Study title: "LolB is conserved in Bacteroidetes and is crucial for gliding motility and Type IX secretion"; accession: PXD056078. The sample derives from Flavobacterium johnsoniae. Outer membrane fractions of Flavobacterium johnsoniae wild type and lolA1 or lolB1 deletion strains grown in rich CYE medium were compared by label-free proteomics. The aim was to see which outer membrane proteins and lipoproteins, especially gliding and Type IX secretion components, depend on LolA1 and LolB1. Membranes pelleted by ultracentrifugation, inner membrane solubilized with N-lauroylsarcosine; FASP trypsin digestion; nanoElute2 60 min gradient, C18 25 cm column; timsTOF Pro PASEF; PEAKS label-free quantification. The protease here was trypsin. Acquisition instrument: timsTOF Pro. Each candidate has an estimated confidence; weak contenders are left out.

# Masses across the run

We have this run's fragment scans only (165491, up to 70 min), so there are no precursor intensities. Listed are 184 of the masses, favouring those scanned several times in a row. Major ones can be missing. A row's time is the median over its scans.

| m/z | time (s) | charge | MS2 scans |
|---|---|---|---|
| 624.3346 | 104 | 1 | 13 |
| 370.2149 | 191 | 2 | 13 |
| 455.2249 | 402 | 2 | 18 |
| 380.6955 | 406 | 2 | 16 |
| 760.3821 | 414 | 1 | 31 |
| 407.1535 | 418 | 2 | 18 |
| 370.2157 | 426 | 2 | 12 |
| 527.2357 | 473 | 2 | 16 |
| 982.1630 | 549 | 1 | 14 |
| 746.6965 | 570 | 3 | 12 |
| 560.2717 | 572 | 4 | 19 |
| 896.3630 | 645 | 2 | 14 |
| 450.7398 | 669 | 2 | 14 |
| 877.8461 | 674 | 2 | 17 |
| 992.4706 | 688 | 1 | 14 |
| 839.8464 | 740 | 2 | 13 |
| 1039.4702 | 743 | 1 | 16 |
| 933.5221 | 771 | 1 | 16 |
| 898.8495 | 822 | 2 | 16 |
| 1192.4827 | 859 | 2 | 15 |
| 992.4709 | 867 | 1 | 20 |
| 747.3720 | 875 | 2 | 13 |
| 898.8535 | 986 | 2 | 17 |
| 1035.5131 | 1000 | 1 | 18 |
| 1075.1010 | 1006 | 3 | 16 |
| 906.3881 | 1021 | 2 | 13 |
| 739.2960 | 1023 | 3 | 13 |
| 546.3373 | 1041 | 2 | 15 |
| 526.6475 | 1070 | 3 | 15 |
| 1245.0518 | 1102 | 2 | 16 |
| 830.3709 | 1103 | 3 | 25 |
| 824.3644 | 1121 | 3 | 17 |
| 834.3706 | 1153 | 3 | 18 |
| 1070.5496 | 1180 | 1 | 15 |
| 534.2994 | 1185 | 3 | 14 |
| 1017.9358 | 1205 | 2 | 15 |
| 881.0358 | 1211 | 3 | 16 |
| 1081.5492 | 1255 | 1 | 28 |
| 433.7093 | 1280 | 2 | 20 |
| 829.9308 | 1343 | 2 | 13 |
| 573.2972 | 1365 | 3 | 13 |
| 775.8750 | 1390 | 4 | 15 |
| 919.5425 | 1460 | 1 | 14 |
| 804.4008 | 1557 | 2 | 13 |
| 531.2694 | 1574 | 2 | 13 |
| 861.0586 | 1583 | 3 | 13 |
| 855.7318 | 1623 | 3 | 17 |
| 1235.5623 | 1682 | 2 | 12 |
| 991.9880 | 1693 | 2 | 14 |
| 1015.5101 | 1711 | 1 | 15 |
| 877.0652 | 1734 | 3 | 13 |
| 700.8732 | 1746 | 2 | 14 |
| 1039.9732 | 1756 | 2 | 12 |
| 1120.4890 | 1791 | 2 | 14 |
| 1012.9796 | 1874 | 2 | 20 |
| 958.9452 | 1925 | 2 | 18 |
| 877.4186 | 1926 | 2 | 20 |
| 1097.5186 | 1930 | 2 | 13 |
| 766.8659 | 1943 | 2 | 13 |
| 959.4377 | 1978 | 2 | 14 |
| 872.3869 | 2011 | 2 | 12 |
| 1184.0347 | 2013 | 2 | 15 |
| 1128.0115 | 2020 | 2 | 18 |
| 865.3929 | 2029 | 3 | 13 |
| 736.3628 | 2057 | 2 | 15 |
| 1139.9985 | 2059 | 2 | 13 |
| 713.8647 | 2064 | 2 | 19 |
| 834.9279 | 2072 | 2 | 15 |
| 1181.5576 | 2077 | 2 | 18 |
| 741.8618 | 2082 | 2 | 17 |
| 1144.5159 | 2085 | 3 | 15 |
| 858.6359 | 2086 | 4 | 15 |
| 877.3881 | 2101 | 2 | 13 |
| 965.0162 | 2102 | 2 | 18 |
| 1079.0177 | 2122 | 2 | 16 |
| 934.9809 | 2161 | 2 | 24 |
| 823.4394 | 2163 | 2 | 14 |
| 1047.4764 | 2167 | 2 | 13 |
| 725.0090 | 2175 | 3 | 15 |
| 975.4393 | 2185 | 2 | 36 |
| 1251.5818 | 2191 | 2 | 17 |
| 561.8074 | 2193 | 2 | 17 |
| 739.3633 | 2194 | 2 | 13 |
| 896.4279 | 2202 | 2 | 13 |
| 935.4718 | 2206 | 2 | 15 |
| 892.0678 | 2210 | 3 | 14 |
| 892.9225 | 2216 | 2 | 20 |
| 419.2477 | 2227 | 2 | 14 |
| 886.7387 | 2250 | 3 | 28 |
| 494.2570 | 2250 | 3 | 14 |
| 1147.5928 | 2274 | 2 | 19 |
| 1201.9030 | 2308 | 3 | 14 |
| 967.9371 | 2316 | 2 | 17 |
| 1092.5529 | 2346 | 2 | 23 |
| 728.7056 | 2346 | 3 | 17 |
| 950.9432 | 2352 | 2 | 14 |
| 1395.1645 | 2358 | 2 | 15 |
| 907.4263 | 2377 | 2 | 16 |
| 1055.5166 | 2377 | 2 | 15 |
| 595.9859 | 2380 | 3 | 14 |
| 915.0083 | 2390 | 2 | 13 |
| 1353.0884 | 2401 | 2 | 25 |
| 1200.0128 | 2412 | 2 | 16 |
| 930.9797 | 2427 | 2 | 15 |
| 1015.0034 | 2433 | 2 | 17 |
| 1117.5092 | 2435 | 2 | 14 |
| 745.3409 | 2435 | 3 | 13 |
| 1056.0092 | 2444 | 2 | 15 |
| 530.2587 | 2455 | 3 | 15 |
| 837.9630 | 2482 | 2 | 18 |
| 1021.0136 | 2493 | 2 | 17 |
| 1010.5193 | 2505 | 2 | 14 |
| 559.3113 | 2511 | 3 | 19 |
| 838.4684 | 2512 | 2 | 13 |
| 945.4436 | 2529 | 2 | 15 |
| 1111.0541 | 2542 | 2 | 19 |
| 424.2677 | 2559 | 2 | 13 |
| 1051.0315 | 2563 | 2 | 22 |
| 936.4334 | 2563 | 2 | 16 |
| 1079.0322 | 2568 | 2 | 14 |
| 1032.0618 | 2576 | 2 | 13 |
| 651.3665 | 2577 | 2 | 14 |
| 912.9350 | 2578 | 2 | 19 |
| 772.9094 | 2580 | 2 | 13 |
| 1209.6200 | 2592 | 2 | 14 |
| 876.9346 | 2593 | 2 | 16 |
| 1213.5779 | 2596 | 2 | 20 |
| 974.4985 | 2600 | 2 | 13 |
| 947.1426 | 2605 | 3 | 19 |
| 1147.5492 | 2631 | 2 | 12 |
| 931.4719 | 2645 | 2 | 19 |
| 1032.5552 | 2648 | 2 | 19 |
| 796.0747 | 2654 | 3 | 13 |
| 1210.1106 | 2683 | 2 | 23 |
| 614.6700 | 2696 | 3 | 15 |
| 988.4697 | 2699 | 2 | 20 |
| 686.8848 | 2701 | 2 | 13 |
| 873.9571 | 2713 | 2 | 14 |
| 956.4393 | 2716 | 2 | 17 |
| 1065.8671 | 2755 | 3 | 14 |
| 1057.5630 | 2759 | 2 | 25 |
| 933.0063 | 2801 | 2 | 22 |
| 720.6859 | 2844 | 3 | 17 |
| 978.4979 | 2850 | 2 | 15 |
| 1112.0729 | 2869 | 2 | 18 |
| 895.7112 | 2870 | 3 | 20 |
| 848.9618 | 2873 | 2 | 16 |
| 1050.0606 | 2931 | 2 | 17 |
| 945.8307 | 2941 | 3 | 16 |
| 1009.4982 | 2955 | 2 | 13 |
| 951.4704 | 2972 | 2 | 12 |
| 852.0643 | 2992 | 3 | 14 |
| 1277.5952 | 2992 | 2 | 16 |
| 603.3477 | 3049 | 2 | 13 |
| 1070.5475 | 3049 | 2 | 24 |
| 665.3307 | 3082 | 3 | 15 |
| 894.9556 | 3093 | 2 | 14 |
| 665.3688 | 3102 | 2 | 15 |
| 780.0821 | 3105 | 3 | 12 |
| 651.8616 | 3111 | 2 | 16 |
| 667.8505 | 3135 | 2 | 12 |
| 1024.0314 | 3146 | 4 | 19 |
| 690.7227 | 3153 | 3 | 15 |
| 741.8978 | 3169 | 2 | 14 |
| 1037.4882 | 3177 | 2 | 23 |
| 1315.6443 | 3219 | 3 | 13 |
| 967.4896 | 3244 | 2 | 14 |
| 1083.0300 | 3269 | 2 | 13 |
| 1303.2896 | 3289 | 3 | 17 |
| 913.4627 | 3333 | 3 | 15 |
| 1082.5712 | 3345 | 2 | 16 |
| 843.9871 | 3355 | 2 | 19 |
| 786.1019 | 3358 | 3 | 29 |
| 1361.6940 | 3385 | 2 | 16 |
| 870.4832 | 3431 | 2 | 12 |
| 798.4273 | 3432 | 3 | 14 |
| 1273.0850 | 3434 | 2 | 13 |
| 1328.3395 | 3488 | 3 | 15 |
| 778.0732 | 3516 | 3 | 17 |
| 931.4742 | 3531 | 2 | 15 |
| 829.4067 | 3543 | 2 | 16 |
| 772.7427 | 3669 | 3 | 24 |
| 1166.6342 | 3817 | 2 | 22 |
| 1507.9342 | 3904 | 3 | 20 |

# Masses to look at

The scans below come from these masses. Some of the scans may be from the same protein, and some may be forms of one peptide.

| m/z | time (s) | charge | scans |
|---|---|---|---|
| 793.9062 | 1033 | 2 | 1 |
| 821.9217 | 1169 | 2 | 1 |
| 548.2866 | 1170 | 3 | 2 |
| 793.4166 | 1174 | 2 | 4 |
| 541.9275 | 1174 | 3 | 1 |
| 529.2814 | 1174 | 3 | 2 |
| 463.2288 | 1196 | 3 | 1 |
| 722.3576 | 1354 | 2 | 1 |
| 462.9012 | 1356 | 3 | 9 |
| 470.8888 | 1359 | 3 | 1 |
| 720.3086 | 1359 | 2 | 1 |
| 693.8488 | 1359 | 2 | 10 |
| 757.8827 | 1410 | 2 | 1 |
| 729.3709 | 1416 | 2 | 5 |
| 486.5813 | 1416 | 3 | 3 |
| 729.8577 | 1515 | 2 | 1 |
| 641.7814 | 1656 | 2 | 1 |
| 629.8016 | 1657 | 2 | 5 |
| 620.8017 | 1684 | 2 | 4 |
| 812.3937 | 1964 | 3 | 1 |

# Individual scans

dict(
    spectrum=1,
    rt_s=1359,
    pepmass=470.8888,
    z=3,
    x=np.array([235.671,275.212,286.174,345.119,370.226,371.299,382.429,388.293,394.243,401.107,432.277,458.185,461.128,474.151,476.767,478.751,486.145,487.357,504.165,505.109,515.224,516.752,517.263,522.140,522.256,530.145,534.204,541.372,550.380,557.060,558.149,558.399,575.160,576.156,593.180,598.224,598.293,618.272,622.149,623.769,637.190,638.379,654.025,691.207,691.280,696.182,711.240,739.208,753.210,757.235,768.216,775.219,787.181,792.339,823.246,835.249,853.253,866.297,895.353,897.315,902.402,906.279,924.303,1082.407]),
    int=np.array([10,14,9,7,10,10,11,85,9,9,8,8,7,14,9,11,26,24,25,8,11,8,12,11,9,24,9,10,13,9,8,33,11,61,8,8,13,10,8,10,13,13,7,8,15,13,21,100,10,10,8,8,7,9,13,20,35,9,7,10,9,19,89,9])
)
ID: ADYSDYNAVIKK, carrying an aluminium ion in place of three protons (+23.958 Da) at an undetermined site (highly likely, 90%)
From: Hypothetical lipoprotein (Fjoh_2342, A5FHF7)
Peaks accounted for: y(4)-NH3++ (235.671), y(2) (275.212), y(3) (388.293), b(4) (461.128), y(4) (487.357), y(5)-NH3 (541.372), b(5)-H2O (558.149), y(5) (558.399), b(5) (576.156), b(11)-H2O++ (623.769), b(6) (739.208), b(7)-H2O (835.249), b(7) (853.253), b(8)-H2O (906.279), b(8) (924.303)

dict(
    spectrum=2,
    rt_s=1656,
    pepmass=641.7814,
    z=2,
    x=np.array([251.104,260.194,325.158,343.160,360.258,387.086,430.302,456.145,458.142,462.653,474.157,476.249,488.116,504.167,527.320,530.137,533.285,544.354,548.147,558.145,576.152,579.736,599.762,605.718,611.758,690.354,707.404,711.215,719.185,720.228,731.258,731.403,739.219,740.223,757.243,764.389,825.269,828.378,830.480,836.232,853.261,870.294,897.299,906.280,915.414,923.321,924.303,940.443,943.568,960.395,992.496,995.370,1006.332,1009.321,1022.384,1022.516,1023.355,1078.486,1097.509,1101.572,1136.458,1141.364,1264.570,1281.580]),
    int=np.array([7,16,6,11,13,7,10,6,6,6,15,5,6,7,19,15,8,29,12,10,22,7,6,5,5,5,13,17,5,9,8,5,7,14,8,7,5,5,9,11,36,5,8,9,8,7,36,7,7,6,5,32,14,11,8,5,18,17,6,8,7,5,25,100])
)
Relative to scan 1, the neutral mass is about 128.10 Da lighter. Recurring here: scan 1's b(5), b(6), b(7) and b(8). Moved by the same mass: that scan's y(3) to 260.194 (y(2) here), y(5) to 430.302 (y(4) here).
ID: ADYSDYNAVIK + an aluminium ion in place of three protons (+23.958 Da) (site open) (highly likely, 90%)
From: Hypothetical lipoprotein (Fjoh_2342, A5FHF7)
Peaks accounted for: y(2) (260.194), y(4) (430.302), y(5)-NH3 (527.320), y(5) (544.354), b(5)-H2O (558.145), b(5) (576.152), y(6) (707.404), b(6) (739.219), a(7) (825.269), b(7)-NH3 (836.232), b(7) (853.261), b(8)-H2O (906.280), b(8) (924.303), a(9) (995.370), b(9)-NH3 (1006.332), b(9) (1023.355), b(10) (1136.458)

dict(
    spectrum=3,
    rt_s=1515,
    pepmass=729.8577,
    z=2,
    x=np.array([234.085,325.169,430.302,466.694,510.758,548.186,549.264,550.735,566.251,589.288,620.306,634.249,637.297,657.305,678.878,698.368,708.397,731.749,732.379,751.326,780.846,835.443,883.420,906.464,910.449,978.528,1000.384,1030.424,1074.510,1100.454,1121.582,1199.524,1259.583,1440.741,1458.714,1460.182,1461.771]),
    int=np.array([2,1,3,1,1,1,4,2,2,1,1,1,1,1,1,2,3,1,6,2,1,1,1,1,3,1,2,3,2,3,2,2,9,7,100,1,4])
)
Against scan 2, this peptide measures about 176.15 Da heavier. Shared peaks include scan 2's y(4). Shifted by that mass: scan 2's b(8) to 1100.454 (b(10) here), b(9) to 1199.524 (b(11) here).
ID: AKADYSDYN[+0.9840]AVIK (highly likely, 95%)
From: Hypothetical lipoprotein (Fjoh_2342, A5FHF7)
Peaks accounted for: y(4) (430.302), b(5) (549.264), b(10)++ (550.735), y(6) (708.397), b(7) (751.326), y(8) (910.449), b(10) (1100.454), b(11) (1199.524), y(11) (1259.583), precursor (1458.714)

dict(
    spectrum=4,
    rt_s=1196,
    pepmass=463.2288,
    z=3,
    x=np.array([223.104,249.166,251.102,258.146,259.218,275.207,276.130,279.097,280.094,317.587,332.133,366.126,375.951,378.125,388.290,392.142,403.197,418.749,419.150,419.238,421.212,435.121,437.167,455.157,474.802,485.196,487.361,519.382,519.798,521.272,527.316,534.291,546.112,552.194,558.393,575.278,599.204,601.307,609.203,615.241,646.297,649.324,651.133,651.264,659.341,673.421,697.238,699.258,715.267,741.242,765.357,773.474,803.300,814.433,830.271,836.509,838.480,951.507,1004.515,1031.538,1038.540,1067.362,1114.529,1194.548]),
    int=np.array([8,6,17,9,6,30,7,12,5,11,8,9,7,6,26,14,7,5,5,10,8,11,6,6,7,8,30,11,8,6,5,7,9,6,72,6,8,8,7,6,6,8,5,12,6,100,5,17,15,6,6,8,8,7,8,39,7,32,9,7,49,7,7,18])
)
Against scan 1, the neutral mass is about 22.98 Da lighter. Recurring here: scan 1's y(2), y(3), y(4) and y(5). Shifted by that mass: that scan's b(7) to 830.271.
ID: ADYSDYN[+0.9840]AVIKK (almost certain, 99%)
From: Hypothetical lipoprotein (Fjoh_2342, A5FHF7)
Peaks accounted for: int. YS (251.102), y(2) (275.207), int. DY (279.097), int. DYS (366.126), y(3) (388.290), y(7)++ (418.749), b(4)-H2O (419.150), b(4) (437.167), y(4) (487.361), b(5) (552.194), y(5) (558.393), y(10)++ (601.307), y(6) (673.421), b(6)-H2O (697.238), b(6) (715.267), b(7) (830.271), y(8) (951.507), y(9) (1038.540)

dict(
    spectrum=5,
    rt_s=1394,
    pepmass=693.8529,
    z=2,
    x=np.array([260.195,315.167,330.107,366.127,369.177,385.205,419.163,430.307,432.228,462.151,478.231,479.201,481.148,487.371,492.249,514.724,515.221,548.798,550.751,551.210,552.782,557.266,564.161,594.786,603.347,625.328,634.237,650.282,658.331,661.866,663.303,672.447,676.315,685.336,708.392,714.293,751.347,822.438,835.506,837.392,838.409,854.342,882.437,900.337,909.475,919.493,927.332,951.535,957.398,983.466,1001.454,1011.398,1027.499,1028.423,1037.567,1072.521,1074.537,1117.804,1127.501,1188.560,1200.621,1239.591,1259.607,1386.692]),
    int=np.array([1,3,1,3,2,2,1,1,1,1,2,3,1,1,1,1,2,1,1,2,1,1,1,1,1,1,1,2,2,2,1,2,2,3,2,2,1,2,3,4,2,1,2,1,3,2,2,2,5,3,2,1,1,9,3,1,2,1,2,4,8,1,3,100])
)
ID: ADYSDYNAVIKK (highly likely, 90%)
From: Hypothetical lipoprotein (Fjoh_2342, A5FHF7)
Peaks accounted for: b(4)-H2O (419.163), y(11)++ (658.331), y(6) (672.447), precursor-NH3++ (685.336), y(7) (835.506), b(8) (900.337), y(9) (1037.567), y(10) (1200.621), precursor (1386.692)

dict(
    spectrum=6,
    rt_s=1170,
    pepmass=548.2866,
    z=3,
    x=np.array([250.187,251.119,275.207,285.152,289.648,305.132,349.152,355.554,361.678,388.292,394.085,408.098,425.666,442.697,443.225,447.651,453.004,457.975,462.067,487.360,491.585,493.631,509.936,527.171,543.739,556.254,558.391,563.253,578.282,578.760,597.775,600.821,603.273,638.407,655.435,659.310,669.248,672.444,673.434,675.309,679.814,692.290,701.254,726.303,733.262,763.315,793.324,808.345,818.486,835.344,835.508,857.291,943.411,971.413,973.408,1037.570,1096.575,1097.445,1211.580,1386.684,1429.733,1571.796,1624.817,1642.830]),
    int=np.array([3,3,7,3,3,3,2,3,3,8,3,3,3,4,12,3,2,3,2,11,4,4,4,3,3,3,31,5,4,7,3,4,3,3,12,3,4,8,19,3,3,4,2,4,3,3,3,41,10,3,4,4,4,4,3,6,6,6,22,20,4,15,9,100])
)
Compared with scan 5, the neutral mass is about 256.15 Da heavier. Recurring here: scan 5's y(6), y(7) and y(9).
ID: AK[+57.0215]ADYSDYNAVIKK (about even, 50%) or [+57.0215]-AKADYSDYNAVIKK (less likely, 35%)
From: Hypothetical lipoprotein (Fjoh_2342, A5FHF7)
Fragments explained for the leading candidate: y(2) (275.207), int. YNA (349.152), y(3) (388.292), b(4) (443.225), y(4) (487.360), y(5) (558.391), b(10)++ (578.760), y(10)++ (600.821), y(6) (672.444), b(6)-H2O (675.309), b(7) (808.345), y(7)-NH3 (818.486), y(7) (835.508), a(8) (943.411), b(8) (971.413), y(9) (1037.570), y(12) (1386.684), y(13) (1571.796)

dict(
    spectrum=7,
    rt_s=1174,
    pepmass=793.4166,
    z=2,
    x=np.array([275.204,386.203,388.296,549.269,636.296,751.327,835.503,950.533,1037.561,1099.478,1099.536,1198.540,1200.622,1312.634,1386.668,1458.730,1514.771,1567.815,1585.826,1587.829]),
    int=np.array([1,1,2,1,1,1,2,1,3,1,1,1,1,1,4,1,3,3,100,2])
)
Against scan 5, this peptide measures about 199.13 Da heavier. Shared peaks include scan 5's y(7), y(9) and y(10). Moved by the same mass: scan 5's b(8) to 1099.478 (b(10) here).
ID: AKADYSDYNAVIKK (almost certain, 99%)
From: Hypothetical lipoprotein (Fjoh_2342, A5FHF7)
Peaks accounted for: y(2) (275.204), b(4) (386.203), y(3) (388.296), b(5) (549.269), b(6) (636.296), b(7) (751.327), y(7) (835.503), y(8) (950.533), y(9) (1037.561), b(10) (1099.478), b(11) (1198.540), y(10) (1200.622), y(12) (1386.668), y(13) (1514.771), precursor (1585.826)

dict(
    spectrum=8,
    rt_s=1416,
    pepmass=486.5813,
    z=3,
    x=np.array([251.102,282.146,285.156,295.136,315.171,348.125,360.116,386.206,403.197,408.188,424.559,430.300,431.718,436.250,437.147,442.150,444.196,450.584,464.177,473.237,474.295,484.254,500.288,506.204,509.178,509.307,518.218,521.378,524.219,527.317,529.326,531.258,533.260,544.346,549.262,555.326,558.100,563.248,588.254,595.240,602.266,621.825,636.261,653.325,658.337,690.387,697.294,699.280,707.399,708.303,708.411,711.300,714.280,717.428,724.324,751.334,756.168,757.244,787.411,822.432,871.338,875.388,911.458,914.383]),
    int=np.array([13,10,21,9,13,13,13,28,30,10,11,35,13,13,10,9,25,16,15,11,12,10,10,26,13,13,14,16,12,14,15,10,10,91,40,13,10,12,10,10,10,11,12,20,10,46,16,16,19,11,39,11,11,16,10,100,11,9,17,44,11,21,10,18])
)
Compared with scan 3, the neutral mass is about 0.98 Da lighter. Shared peaks include that scan's b(5), b(7) and y(4).
ID: AKADYSDYNAVIK (almost certain, 99%)
From: Hypothetical lipoprotein (Fjoh_2342, A5FHF7)
Peaks accounted for: int. YS (251.102), int. NAV (285.156), b(4) (386.206), y(4) (430.300), int. DYNA (464.177), b(9)-NH3++ (506.204), y(5)-NH3 (527.317), b(5)-H2O (531.258), y(5) (544.346), b(5) (549.262), y(6)-NH3 (690.387), y(6) (707.399), b(7) (751.334), y(7) (822.432), b(8) (914.383)

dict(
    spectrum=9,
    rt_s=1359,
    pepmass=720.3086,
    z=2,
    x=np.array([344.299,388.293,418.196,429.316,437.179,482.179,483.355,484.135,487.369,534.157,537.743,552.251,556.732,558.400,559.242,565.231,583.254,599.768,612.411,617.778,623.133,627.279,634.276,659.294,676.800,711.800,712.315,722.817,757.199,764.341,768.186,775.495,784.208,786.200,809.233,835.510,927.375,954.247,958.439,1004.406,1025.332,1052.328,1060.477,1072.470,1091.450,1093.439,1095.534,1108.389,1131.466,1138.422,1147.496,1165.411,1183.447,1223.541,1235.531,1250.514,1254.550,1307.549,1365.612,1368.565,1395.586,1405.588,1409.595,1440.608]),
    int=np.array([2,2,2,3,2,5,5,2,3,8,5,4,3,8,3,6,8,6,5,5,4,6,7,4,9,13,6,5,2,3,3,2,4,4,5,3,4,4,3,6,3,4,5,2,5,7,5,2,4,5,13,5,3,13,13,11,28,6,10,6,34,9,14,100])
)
ID: ADYSDYNAVIKK, carrying an iron(III) ion in place of three protons (+52.911 Da) at an undetermined site (about even, 40%)
From: Hypothetical lipoprotein (Fjoh_2342, A5FHF7), if the peptide is right
Peaks accounted for: y(3) (388.293), y(4) (487.369), y(5) (558.400), precursor-NH3++ (711.800), b(6) (768.186), y(7) (835.510), b(9) (1052.328), b(10) (1165.411), y(11) (1368.565)

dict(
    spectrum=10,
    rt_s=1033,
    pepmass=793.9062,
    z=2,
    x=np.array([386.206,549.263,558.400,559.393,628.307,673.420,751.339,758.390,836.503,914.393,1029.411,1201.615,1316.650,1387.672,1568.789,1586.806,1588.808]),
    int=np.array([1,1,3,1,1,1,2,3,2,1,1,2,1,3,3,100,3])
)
Against scan 7, the neutral mass is about 0.98 Da heavier. Recurring here: that scan's b(4), b(5) and b(7). Moved by the same mass: that scan's y(10) to 1201.615, y(12) to 1387.672.
ID: AKADYSDYN[+0.9840]AVIKK (almost certain, 99%)
From: Hypothetical lipoprotein (Fjoh_2342, A5FHF7)
Peaks accounted for: b(4) (386.206), b(5) (549.263), y(5) (558.400), y(6) (673.420), b(7) (751.339), y(13)++ (758.390), y(7) (836.503), b(8) (914.393), b(9) (1029.411), y(10) (1201.615), y(11) (1316.650), y(12) (1387.672), precursor (1586.806)

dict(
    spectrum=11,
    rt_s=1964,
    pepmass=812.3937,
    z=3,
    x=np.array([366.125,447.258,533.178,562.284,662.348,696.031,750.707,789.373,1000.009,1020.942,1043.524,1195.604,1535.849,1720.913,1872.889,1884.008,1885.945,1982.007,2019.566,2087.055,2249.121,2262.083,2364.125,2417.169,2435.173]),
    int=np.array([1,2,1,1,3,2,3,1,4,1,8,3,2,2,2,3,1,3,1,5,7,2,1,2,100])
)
Against scan 5, this peptide measures about 1048.47 Da heavier. Moved by the same mass: scan 5's y(6) to 1720.913 (y(15) here), y(7) to 1884.008 (y(16) here), y(10) to 2249.121 (y(19) here).
ID: ADYSDYNAVIKKYNIDDSNVK (almost certain, 99%)
From: Hypothetical lipoprotein (Fjoh_2342, A5FHF7)
Peaks accounted for: y(4) (447.258), y(5) (562.284), y(11)++ (662.348), y(17)++ (1000.009), y(18)++ (1043.524), y(10) (1195.604), y(13) (1535.849), y(15) (1720.913), y(16) (1884.008), y(17)-NH3 (1982.007), y(19) (2249.121), y(20) (2364.125), precursor (2435.173)

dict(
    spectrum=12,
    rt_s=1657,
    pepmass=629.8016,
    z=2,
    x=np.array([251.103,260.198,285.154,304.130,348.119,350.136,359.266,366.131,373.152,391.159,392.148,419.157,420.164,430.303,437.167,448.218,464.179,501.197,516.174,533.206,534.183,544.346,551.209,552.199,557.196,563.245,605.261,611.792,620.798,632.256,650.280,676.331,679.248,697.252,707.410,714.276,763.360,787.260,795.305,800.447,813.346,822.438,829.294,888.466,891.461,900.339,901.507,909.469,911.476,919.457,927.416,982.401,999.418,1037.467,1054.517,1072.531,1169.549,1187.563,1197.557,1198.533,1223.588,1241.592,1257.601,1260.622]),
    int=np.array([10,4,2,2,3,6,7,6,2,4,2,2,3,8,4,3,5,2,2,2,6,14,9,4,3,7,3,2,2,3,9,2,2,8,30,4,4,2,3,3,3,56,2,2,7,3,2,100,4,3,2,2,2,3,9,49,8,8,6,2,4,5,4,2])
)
Against scan 2, this peptide measures about 23.96 Da lighter. Recurring here: that scan's y(2), y(4), y(5) and y(6). Moved by the same mass: that scan's b(5) to 552.199, b(7) to 829.294, b(8) to 900.339.
ID: ADYSDYNAVIK (almost certain, 99%)
From: Hypothetical lipoprotein (Fjoh_2342, A5FHF7)
Peaks accounted for: int. YS (251.103), y(2) (260.198), int. NAV (285.154), int. DYS-H2O (348.119), b(3) (350.136), y(3) (359.266), int. DYS (366.131), b(4)-H2O (419.157), y(4) (430.303), b(4) (437.167), int. YNAV (448.218), int. DYNA (464.179), b(5)-H2O (534.183), y(5) (544.346), b(5) (552.199), precursor-H2O++ (620.798), b(6)-H2O (697.252), y(6) (707.410), y(7) (822.438), b(7) (829.294), y(8)-H2O (891.461), b(8) (900.339), y(8) (909.469), y(9)-H2O (1054.517), y(9) (1072.531), y(10)-H2O (1169.549), y(10) (1187.563)

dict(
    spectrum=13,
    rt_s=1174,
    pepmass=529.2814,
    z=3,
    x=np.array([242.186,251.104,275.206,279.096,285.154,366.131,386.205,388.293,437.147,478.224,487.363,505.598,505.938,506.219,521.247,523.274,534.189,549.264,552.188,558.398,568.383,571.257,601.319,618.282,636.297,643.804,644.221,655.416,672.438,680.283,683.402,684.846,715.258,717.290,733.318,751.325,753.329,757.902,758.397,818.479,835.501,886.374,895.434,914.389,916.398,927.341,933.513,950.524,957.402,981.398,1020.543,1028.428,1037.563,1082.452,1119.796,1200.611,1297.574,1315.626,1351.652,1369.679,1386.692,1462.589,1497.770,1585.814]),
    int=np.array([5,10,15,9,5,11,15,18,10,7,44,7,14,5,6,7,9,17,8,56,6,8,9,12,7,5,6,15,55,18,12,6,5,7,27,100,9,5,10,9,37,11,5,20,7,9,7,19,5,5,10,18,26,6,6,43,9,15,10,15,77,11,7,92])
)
The same neutral mass as scan 7, at another charge and at about the same time. Recurring here: scan 7's b(7), y(2), y(3), y(7), y(8), y(9), y(10) and y(12).
ID: AKADYSDYNAVIKK (almost certain, 99%)
From: Hypothetical lipoprotein (Fjoh_2342, A5FHF7)
Peaks accounted for: int. IK (242.186), int. YS (251.104), y(2) (275.206), int. DY (279.096), int. NAV (285.154), int. DYS (366.131), b(4) (386.205), y(3) (388.293), y(4) (487.363), y(13)+++ (505.598), precursor-H2O+++ (523.274), b(5) (549.264), y(5) (558.398), b(6)-H2O (618.282), b(6) (636.297), y(6)-NH3 (655.416), y(6) (672.438), y(12)-H2O++ (684.846), b(7)-H2O (733.318), b(7) (751.325), y(13)++ (757.902), y(7)-NH3 (818.479), y(7) (835.501), b(8) (914.389), y(8)-NH3 (933.513), y(8) (950.524), y(9)-NH3 (1020.543), b(9) (1028.428), y(9) (1037.563), b(10)-NH3 (1082.452), y(10) (1200.611), y(12)-NH3 (1369.679), y(12) (1386.692), y(13)-NH3 (1497.770), precursor (1585.814)

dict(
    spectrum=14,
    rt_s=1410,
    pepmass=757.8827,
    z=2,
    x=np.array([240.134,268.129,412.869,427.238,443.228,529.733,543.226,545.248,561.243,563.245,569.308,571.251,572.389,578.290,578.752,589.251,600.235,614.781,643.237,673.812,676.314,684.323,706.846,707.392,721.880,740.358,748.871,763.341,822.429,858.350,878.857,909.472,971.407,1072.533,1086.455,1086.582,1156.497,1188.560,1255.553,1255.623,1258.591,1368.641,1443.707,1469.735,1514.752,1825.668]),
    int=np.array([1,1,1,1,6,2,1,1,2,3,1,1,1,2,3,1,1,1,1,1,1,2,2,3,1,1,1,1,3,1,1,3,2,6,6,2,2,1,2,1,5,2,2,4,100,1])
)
Relative to scan 8, the neutral mass is about 57.03 Da heavier. Recurring here: that scan's y(7). Moved by the same mass: scan 8's b(4) to 443.228, b(8) to 971.407.
ID: AK[+57.0215]ADYSDYNAVIK (highly likely, 90%)
From: Hypothetical lipoprotein (Fjoh_2342, A5FHF7)
Peaks accounted for: b(2)-NH3 (240.134), b(4) (443.228), b(9)++ (543.226), b(10)++ (578.752), b(5)-NH3 (589.251), b(12)-NH3++ (676.314), precursor-H2O++ (748.871), y(7) (822.429), y(8) (909.472), b(8) (971.407), y(9) (1072.533), b(10) (1156.497), b(11) (1255.553), y(11) (1258.591), b(12) (1368.641), y(12) (1443.707), precursor (1514.752)

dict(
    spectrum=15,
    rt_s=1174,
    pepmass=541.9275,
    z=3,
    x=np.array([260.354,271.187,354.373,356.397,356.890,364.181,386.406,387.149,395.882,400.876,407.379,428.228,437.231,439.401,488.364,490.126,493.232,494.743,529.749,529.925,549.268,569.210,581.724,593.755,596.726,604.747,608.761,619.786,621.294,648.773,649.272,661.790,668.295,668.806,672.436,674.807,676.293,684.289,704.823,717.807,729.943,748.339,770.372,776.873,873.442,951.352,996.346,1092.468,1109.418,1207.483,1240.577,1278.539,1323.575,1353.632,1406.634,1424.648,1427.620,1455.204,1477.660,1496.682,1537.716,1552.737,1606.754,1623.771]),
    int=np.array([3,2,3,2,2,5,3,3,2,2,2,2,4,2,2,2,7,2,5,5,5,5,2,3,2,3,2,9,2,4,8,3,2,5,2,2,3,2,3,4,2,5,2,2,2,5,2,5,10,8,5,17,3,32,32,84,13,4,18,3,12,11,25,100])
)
ID: unknown

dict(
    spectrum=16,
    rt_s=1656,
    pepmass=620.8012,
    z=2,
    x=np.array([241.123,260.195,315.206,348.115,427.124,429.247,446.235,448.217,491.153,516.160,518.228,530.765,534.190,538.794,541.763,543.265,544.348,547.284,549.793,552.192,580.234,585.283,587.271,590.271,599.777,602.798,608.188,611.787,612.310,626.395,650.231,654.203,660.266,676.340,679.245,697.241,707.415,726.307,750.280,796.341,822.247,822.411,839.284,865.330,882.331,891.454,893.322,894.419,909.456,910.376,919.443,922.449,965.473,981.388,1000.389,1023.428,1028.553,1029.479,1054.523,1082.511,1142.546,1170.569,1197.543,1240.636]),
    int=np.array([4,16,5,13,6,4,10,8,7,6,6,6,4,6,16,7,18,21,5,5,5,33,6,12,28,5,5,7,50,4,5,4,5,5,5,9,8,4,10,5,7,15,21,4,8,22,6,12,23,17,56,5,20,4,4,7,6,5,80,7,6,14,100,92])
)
ID: ADYS[-18.0106]DYNAVIK (about even, 45%) or ADYSD[-18.0106]YNAVIK (about even, 40%)
From: Hypothetical lipoprotein (Fjoh_2342, A5FHF7)
Fragments explained for the leading candidate: y(2) (260.195), y(8)++ (446.235), b(5) (534.190), y(5) (544.348), y(10)++ (585.283), precursor-H2O++ (611.787), b(6)-H2O (679.245), b(6) (697.241), y(6) (707.415), b(8) (882.331), y(8) (891.454), b(9) (981.388), y(9) (1054.523)

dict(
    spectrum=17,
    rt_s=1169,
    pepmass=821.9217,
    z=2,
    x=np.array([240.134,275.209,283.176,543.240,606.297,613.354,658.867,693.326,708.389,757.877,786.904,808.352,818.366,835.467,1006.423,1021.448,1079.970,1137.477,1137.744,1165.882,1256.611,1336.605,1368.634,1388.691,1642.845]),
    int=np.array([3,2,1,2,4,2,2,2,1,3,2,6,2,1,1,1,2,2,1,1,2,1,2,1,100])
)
ID: AK[+57.0215]ADYSDYNAVIKK (less likely, 35%)
From: Hypothetical lipoprotein (Fjoh_2342, A5FHF7), if the peptide is right
Peaks accounted for: b(2)-NH3 (240.134), y(2) (275.209), b(9)++ (543.240), b(5) (606.297), b(6) (693.326), b(7) (808.352), b(12) (1368.634), precursor (1642.845)

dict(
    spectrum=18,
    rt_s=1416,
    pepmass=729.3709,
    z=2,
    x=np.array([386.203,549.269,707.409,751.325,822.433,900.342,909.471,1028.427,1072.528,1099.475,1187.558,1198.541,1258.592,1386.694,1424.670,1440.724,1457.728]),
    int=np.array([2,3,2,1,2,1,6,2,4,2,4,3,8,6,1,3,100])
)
Same neutral mass as scan 8, at another charge and at about the same time. The peaks in common include that scan's b(4), b(5), b(7), y(6) and y(7).
ID: AKADYSDYNAVIK (almost certain, 99%)
From: Hypothetical lipoprotein (Fjoh_2342, A5FHF7)
Peaks accounted for: b(4) (386.203), b(5) (549.269), y(6) (707.409), b(7) (751.325), y(7) (822.433), y(8) (909.471), b(9) (1028.427), y(9) (1072.528), b(10) (1099.475), y(10) (1187.558), b(11) (1198.541), y(11) (1258.592), y(12) (1386.694), precursor (1457.728)

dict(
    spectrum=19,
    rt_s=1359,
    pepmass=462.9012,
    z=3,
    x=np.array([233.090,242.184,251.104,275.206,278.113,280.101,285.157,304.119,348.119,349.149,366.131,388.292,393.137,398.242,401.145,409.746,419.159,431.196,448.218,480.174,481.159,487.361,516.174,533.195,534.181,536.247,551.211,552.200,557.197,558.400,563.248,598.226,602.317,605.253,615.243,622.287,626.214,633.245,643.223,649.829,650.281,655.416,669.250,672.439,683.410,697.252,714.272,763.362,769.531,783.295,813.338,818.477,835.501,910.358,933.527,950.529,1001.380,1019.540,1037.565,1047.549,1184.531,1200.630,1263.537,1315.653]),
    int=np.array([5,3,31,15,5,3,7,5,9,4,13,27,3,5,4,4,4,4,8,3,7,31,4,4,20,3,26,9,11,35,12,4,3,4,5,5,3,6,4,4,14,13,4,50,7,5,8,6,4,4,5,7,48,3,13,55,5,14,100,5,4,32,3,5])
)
Same neutral mass as scan 5, in a different charge state. Shared peaks include scan 5's y(6), y(7), y(9) and y(10).
ID: ADYSDYNAVIKK (almost certain, 99%)
From: Hypothetical lipoprotein (Fjoh_2342, A5FHF7)
Peaks accounted for: int. YS-H2O (233.090), int. IK (242.184), int. YS (251.104), y(2) (275.206), int. YN (278.113), int. NAV (285.157), int. DYS-H2O (348.119), int. YNA (349.149), int. DYS (366.131), y(3) (388.292), int. NAVI (398.242), y(7)-NH3++ (409.746), b(4)-H2O (419.159), int. YNAV (448.218), int. SDYN (480.174), int. DYSD (481.159), y(4) (487.361), b(5)-H2O (534.181), b(5) (552.200), y(5) (558.400), y(6)-NH3 (655.416), y(6) (672.439), b(6)-H2O (697.252), y(7)-NH3 (818.477), y(7) (835.501), y(8) (950.529), y(9)-H2O (1019.540), y(9) (1037.565), y(10) (1200.630), y(11) (1315.653)

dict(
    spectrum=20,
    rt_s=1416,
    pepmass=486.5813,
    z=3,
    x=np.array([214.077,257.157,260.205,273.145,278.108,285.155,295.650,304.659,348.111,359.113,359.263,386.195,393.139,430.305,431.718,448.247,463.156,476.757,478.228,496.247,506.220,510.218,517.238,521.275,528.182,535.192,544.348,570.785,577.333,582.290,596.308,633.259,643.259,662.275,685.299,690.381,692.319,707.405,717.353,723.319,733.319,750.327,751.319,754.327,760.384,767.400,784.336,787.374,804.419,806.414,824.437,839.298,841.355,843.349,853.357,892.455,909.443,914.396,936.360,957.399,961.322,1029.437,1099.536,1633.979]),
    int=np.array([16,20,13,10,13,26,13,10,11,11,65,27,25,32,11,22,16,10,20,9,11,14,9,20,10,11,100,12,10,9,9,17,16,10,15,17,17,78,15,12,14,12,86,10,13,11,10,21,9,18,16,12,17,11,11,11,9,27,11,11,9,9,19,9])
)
Same precursor as scan 8 and at about the same time. Shared peaks include that scan's b(7), b(8), y(4), y(5) and y(6).
ID: AKADYSDYNAVIK (highly likely, 90%)
From: Hypothetical lipoprotein (Fjoh_2342, A5FHF7)
Peaks accounted for: int. NAV (285.155), y(3) (359.263), int. DYN (393.139), y(4) (430.305), int. KADY (478.228), y(5) (544.348), y(6)-NH3 (690.381), y(6) (707.405), b(7)-H2O (733.319), b(7) (751.319), y(7)-H2O (804.419), y(8)-NH3 (892.455), b(8) (914.396)

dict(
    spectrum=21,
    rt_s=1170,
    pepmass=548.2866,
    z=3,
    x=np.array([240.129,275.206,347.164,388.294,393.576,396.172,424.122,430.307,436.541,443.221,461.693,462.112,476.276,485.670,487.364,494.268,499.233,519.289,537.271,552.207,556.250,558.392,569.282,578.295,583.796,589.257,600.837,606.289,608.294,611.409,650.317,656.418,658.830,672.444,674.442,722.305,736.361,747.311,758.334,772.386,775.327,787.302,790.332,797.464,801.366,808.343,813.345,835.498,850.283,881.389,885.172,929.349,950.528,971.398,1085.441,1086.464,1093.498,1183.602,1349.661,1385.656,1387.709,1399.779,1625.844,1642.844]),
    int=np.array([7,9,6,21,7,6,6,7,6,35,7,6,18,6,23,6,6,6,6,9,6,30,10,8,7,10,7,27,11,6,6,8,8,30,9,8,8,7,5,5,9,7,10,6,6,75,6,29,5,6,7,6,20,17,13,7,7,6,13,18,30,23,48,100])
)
ID: AK[+57.0215]ADYSDYNAVIKK (about even, 45%) or [+57.0215]-AKADYSDYNAVIKK (less likely, 25%)
From: Hypothetical lipoprotein (Fjoh_2342, A5FHF7), if the peptide is right
Fragments explained for the leading candidate: y(2) (275.206), b(6)++ (347.164), y(3) (388.294), b(4) (443.221), y(4) (487.364), y(9)++ (519.289), y(5) (558.392), a(5) (578.295), b(5)-NH3 (589.257), b(5) (606.289), y(6) (672.444), b(7)-H2O (790.332), b(7) (808.343), y(7) (835.498), y(8) (950.528), b(8) (971.398), b(9) (1085.441), y(10)-NH3 (1183.602), precursor (1642.844)

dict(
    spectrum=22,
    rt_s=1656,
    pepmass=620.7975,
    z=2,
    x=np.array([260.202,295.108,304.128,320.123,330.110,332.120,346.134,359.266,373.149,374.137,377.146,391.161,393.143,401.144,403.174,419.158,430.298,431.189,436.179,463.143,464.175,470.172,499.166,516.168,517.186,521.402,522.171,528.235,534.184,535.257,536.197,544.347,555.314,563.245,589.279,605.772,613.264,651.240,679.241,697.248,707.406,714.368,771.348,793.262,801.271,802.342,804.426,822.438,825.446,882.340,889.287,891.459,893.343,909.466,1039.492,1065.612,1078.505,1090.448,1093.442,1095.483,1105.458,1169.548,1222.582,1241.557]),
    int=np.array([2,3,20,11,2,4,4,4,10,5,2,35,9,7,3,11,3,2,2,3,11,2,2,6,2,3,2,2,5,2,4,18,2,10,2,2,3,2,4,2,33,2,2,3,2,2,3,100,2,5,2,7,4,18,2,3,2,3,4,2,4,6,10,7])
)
Compared with scan 12, this peptide measures about 18.01 Da lighter. Shared peaks include scan 12's y(2), y(3), y(4), y(5), y(6), y(7) and y(8). Shifted by that mass: that scan's b(3) to 332.120, b(4) to 419.158, b(5) to 534.184, b(8) to 882.340, y(10) to 1169.548.
ID: AD[-18.0106]YSDYNAVIK (highly likely, 85%)
From: Hypothetical lipoprotein (Fjoh_2342, A5FHF7)
Peaks accounted for: y(2) (260.202), a(3) (304.128), b(3) (332.120), y(3) (359.266), a(4) (391.161), int. DYN (393.143), b(4)-H2O (401.144), b(4) (419.158), y(4) (430.298), int. DYNA (464.175), b(5)-H2O (516.168), b(5) (534.184), y(5) (544.347), b(6)-H2O (679.241), b(6) (697.248), y(6) (707.406), y(7)-H2O (804.426), y(7) (822.438), b(8) (882.340), y(8)-H2O (891.459), y(8) (909.466), y(10) (1169.548)

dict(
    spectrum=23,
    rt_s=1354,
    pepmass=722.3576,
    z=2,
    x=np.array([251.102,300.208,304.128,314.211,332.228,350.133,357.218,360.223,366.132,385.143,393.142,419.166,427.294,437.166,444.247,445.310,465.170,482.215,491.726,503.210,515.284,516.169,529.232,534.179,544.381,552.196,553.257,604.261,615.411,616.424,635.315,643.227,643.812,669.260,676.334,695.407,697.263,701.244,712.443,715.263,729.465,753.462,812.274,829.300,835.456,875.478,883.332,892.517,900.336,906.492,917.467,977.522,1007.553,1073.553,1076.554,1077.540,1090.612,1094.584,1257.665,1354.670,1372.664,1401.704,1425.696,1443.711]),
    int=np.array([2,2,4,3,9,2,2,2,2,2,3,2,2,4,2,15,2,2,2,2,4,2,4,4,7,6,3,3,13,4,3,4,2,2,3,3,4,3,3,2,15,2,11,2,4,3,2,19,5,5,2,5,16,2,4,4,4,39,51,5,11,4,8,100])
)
Compared with scan 5, this peptide measures about 57.01 Da heavier. Shared peaks include scan 5's b(8). Shifted by that mass: that scan's y(6) to 729.465, y(7) to 892.517, y(9) to 1094.584.
ID: ADYSDYNAVIK[+57.0215]K (more likely than not, 70%) or ADYSDYNAVIKK[+57.0215] (less likely, 5%)
From: Hypothetical lipoprotein (Fjoh_2342, A5FHF7), if the peptide is right
Fragments explained for the leading candidate: int. YS (251.102), y(2) (332.228), b(3) (350.133), int. DYS (366.132), int. DYN (393.142), b(4) (437.166), y(3) (445.310), b(5)-H2O (534.179), y(4) (544.381), b(5) (552.196), y(5) (615.411), y(6)-NH3 (712.443), b(6) (715.263), y(6) (729.465), b(7)-NH3 (812.274), b(7) (829.300), y(7) (892.517), b(8) (900.336), y(8) (1007.553), y(9)-H2O (1076.554), y(9)-NH3 (1077.540), y(9) (1094.584), y(10) (1257.665), y(11)-H2O (1354.670), y(11) (1372.664), precursor (1443.711)

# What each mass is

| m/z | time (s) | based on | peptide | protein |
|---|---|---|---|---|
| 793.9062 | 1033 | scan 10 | AKADYSDYN[+0.9840]AVIKK | Hypothetical lipoprotein (A5FHF7) |
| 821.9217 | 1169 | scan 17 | AK[+57.0215]ADYSDYNAVIKK (only a guess) | Hypothetical lipoprotein (A5FHF7), if the peptide is right |
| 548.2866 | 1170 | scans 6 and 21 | AK[+57.0215]ADYSDYNAVIKK (site uncertain) | Hypothetical lipoprotein (A5FHF7) |
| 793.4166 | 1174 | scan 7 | AKADYSDYNAVIKK | Hypothetical lipoprotein (A5FHF7) |
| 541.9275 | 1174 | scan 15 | unlabelled | - |
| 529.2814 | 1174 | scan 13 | AKADYSDYNAVIKK | Hypothetical lipoprotein (A5FHF7) |
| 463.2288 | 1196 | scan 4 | ADYSDYN[+0.9840]AVIKK | Hypothetical lipoprotein (A5FHF7) |
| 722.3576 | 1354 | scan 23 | ADYSDYNAVIK[+57.0215]K (uncertain) | Hypothetical lipoprotein (A5FHF7), if the peptide is right |
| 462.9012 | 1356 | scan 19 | ADYSDYNAVIKK | Hypothetical lipoprotein (A5FHF7) |
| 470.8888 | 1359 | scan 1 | ADYSDYNAVIKK and an aluminium ion in place of three protons (+23.958 Da), position not fixed by the fragments | Hypothetical lipoprotein (A5FHF7) |
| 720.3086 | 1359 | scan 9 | ADYSDYNAVIKK with an iron(III) ion in place of three protons (+52.911 Da) (unlocalised) (only a guess) | Hypothetical lipoprotein (A5FHF7), if the peptide is right |
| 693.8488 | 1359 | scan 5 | ADYSDYNAVIKK | Hypothetical lipoprotein (A5FHF7) |
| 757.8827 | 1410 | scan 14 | AK[+57.0215]ADYSDYNAVIK | Hypothetical lipoprotein (A5FHF7) |
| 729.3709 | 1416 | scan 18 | AKADYSDYNAVIK | Hypothetical lipoprotein (A5FHF7) |
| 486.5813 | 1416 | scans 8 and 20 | AKADYSDYNAVIK | Hypothetical lipoprotein (A5FHF7) |
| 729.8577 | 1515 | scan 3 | AKADYSDYN[+0.9840]AVIK | Hypothetical lipoprotein (A5FHF7) |
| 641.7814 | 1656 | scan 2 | ADYSDYNAVIK, carrying an aluminium ion in place of three protons (+23.958 Da) at an undetermined site | Hypothetical lipoprotein (A5FHF7) |
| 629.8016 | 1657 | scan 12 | ADYSDYNAVIK | Hypothetical lipoprotein (A5FHF7) |
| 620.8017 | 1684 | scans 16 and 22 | AD[-18.0106]YSDYNAVIK | Hypothetical lipoprotein (A5FHF7) |
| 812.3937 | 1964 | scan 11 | ADYSDYNAVIKKYNIDDSNVK | Hypothetical lipoprotein (A5FHF7) |

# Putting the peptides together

- Scans 1, 2, 3, 4, 5, 6, 7, 8, 10, 11, 12, 13, 14, 16, 18, 19, 20 and 22: 5 peptides of Hypothetical lipoprotein (Fjoh_2342, A5FHF7). These scans cover residues 147-169 of its 172 residues. Scans 9, 17, 21 and 23 may belong here too.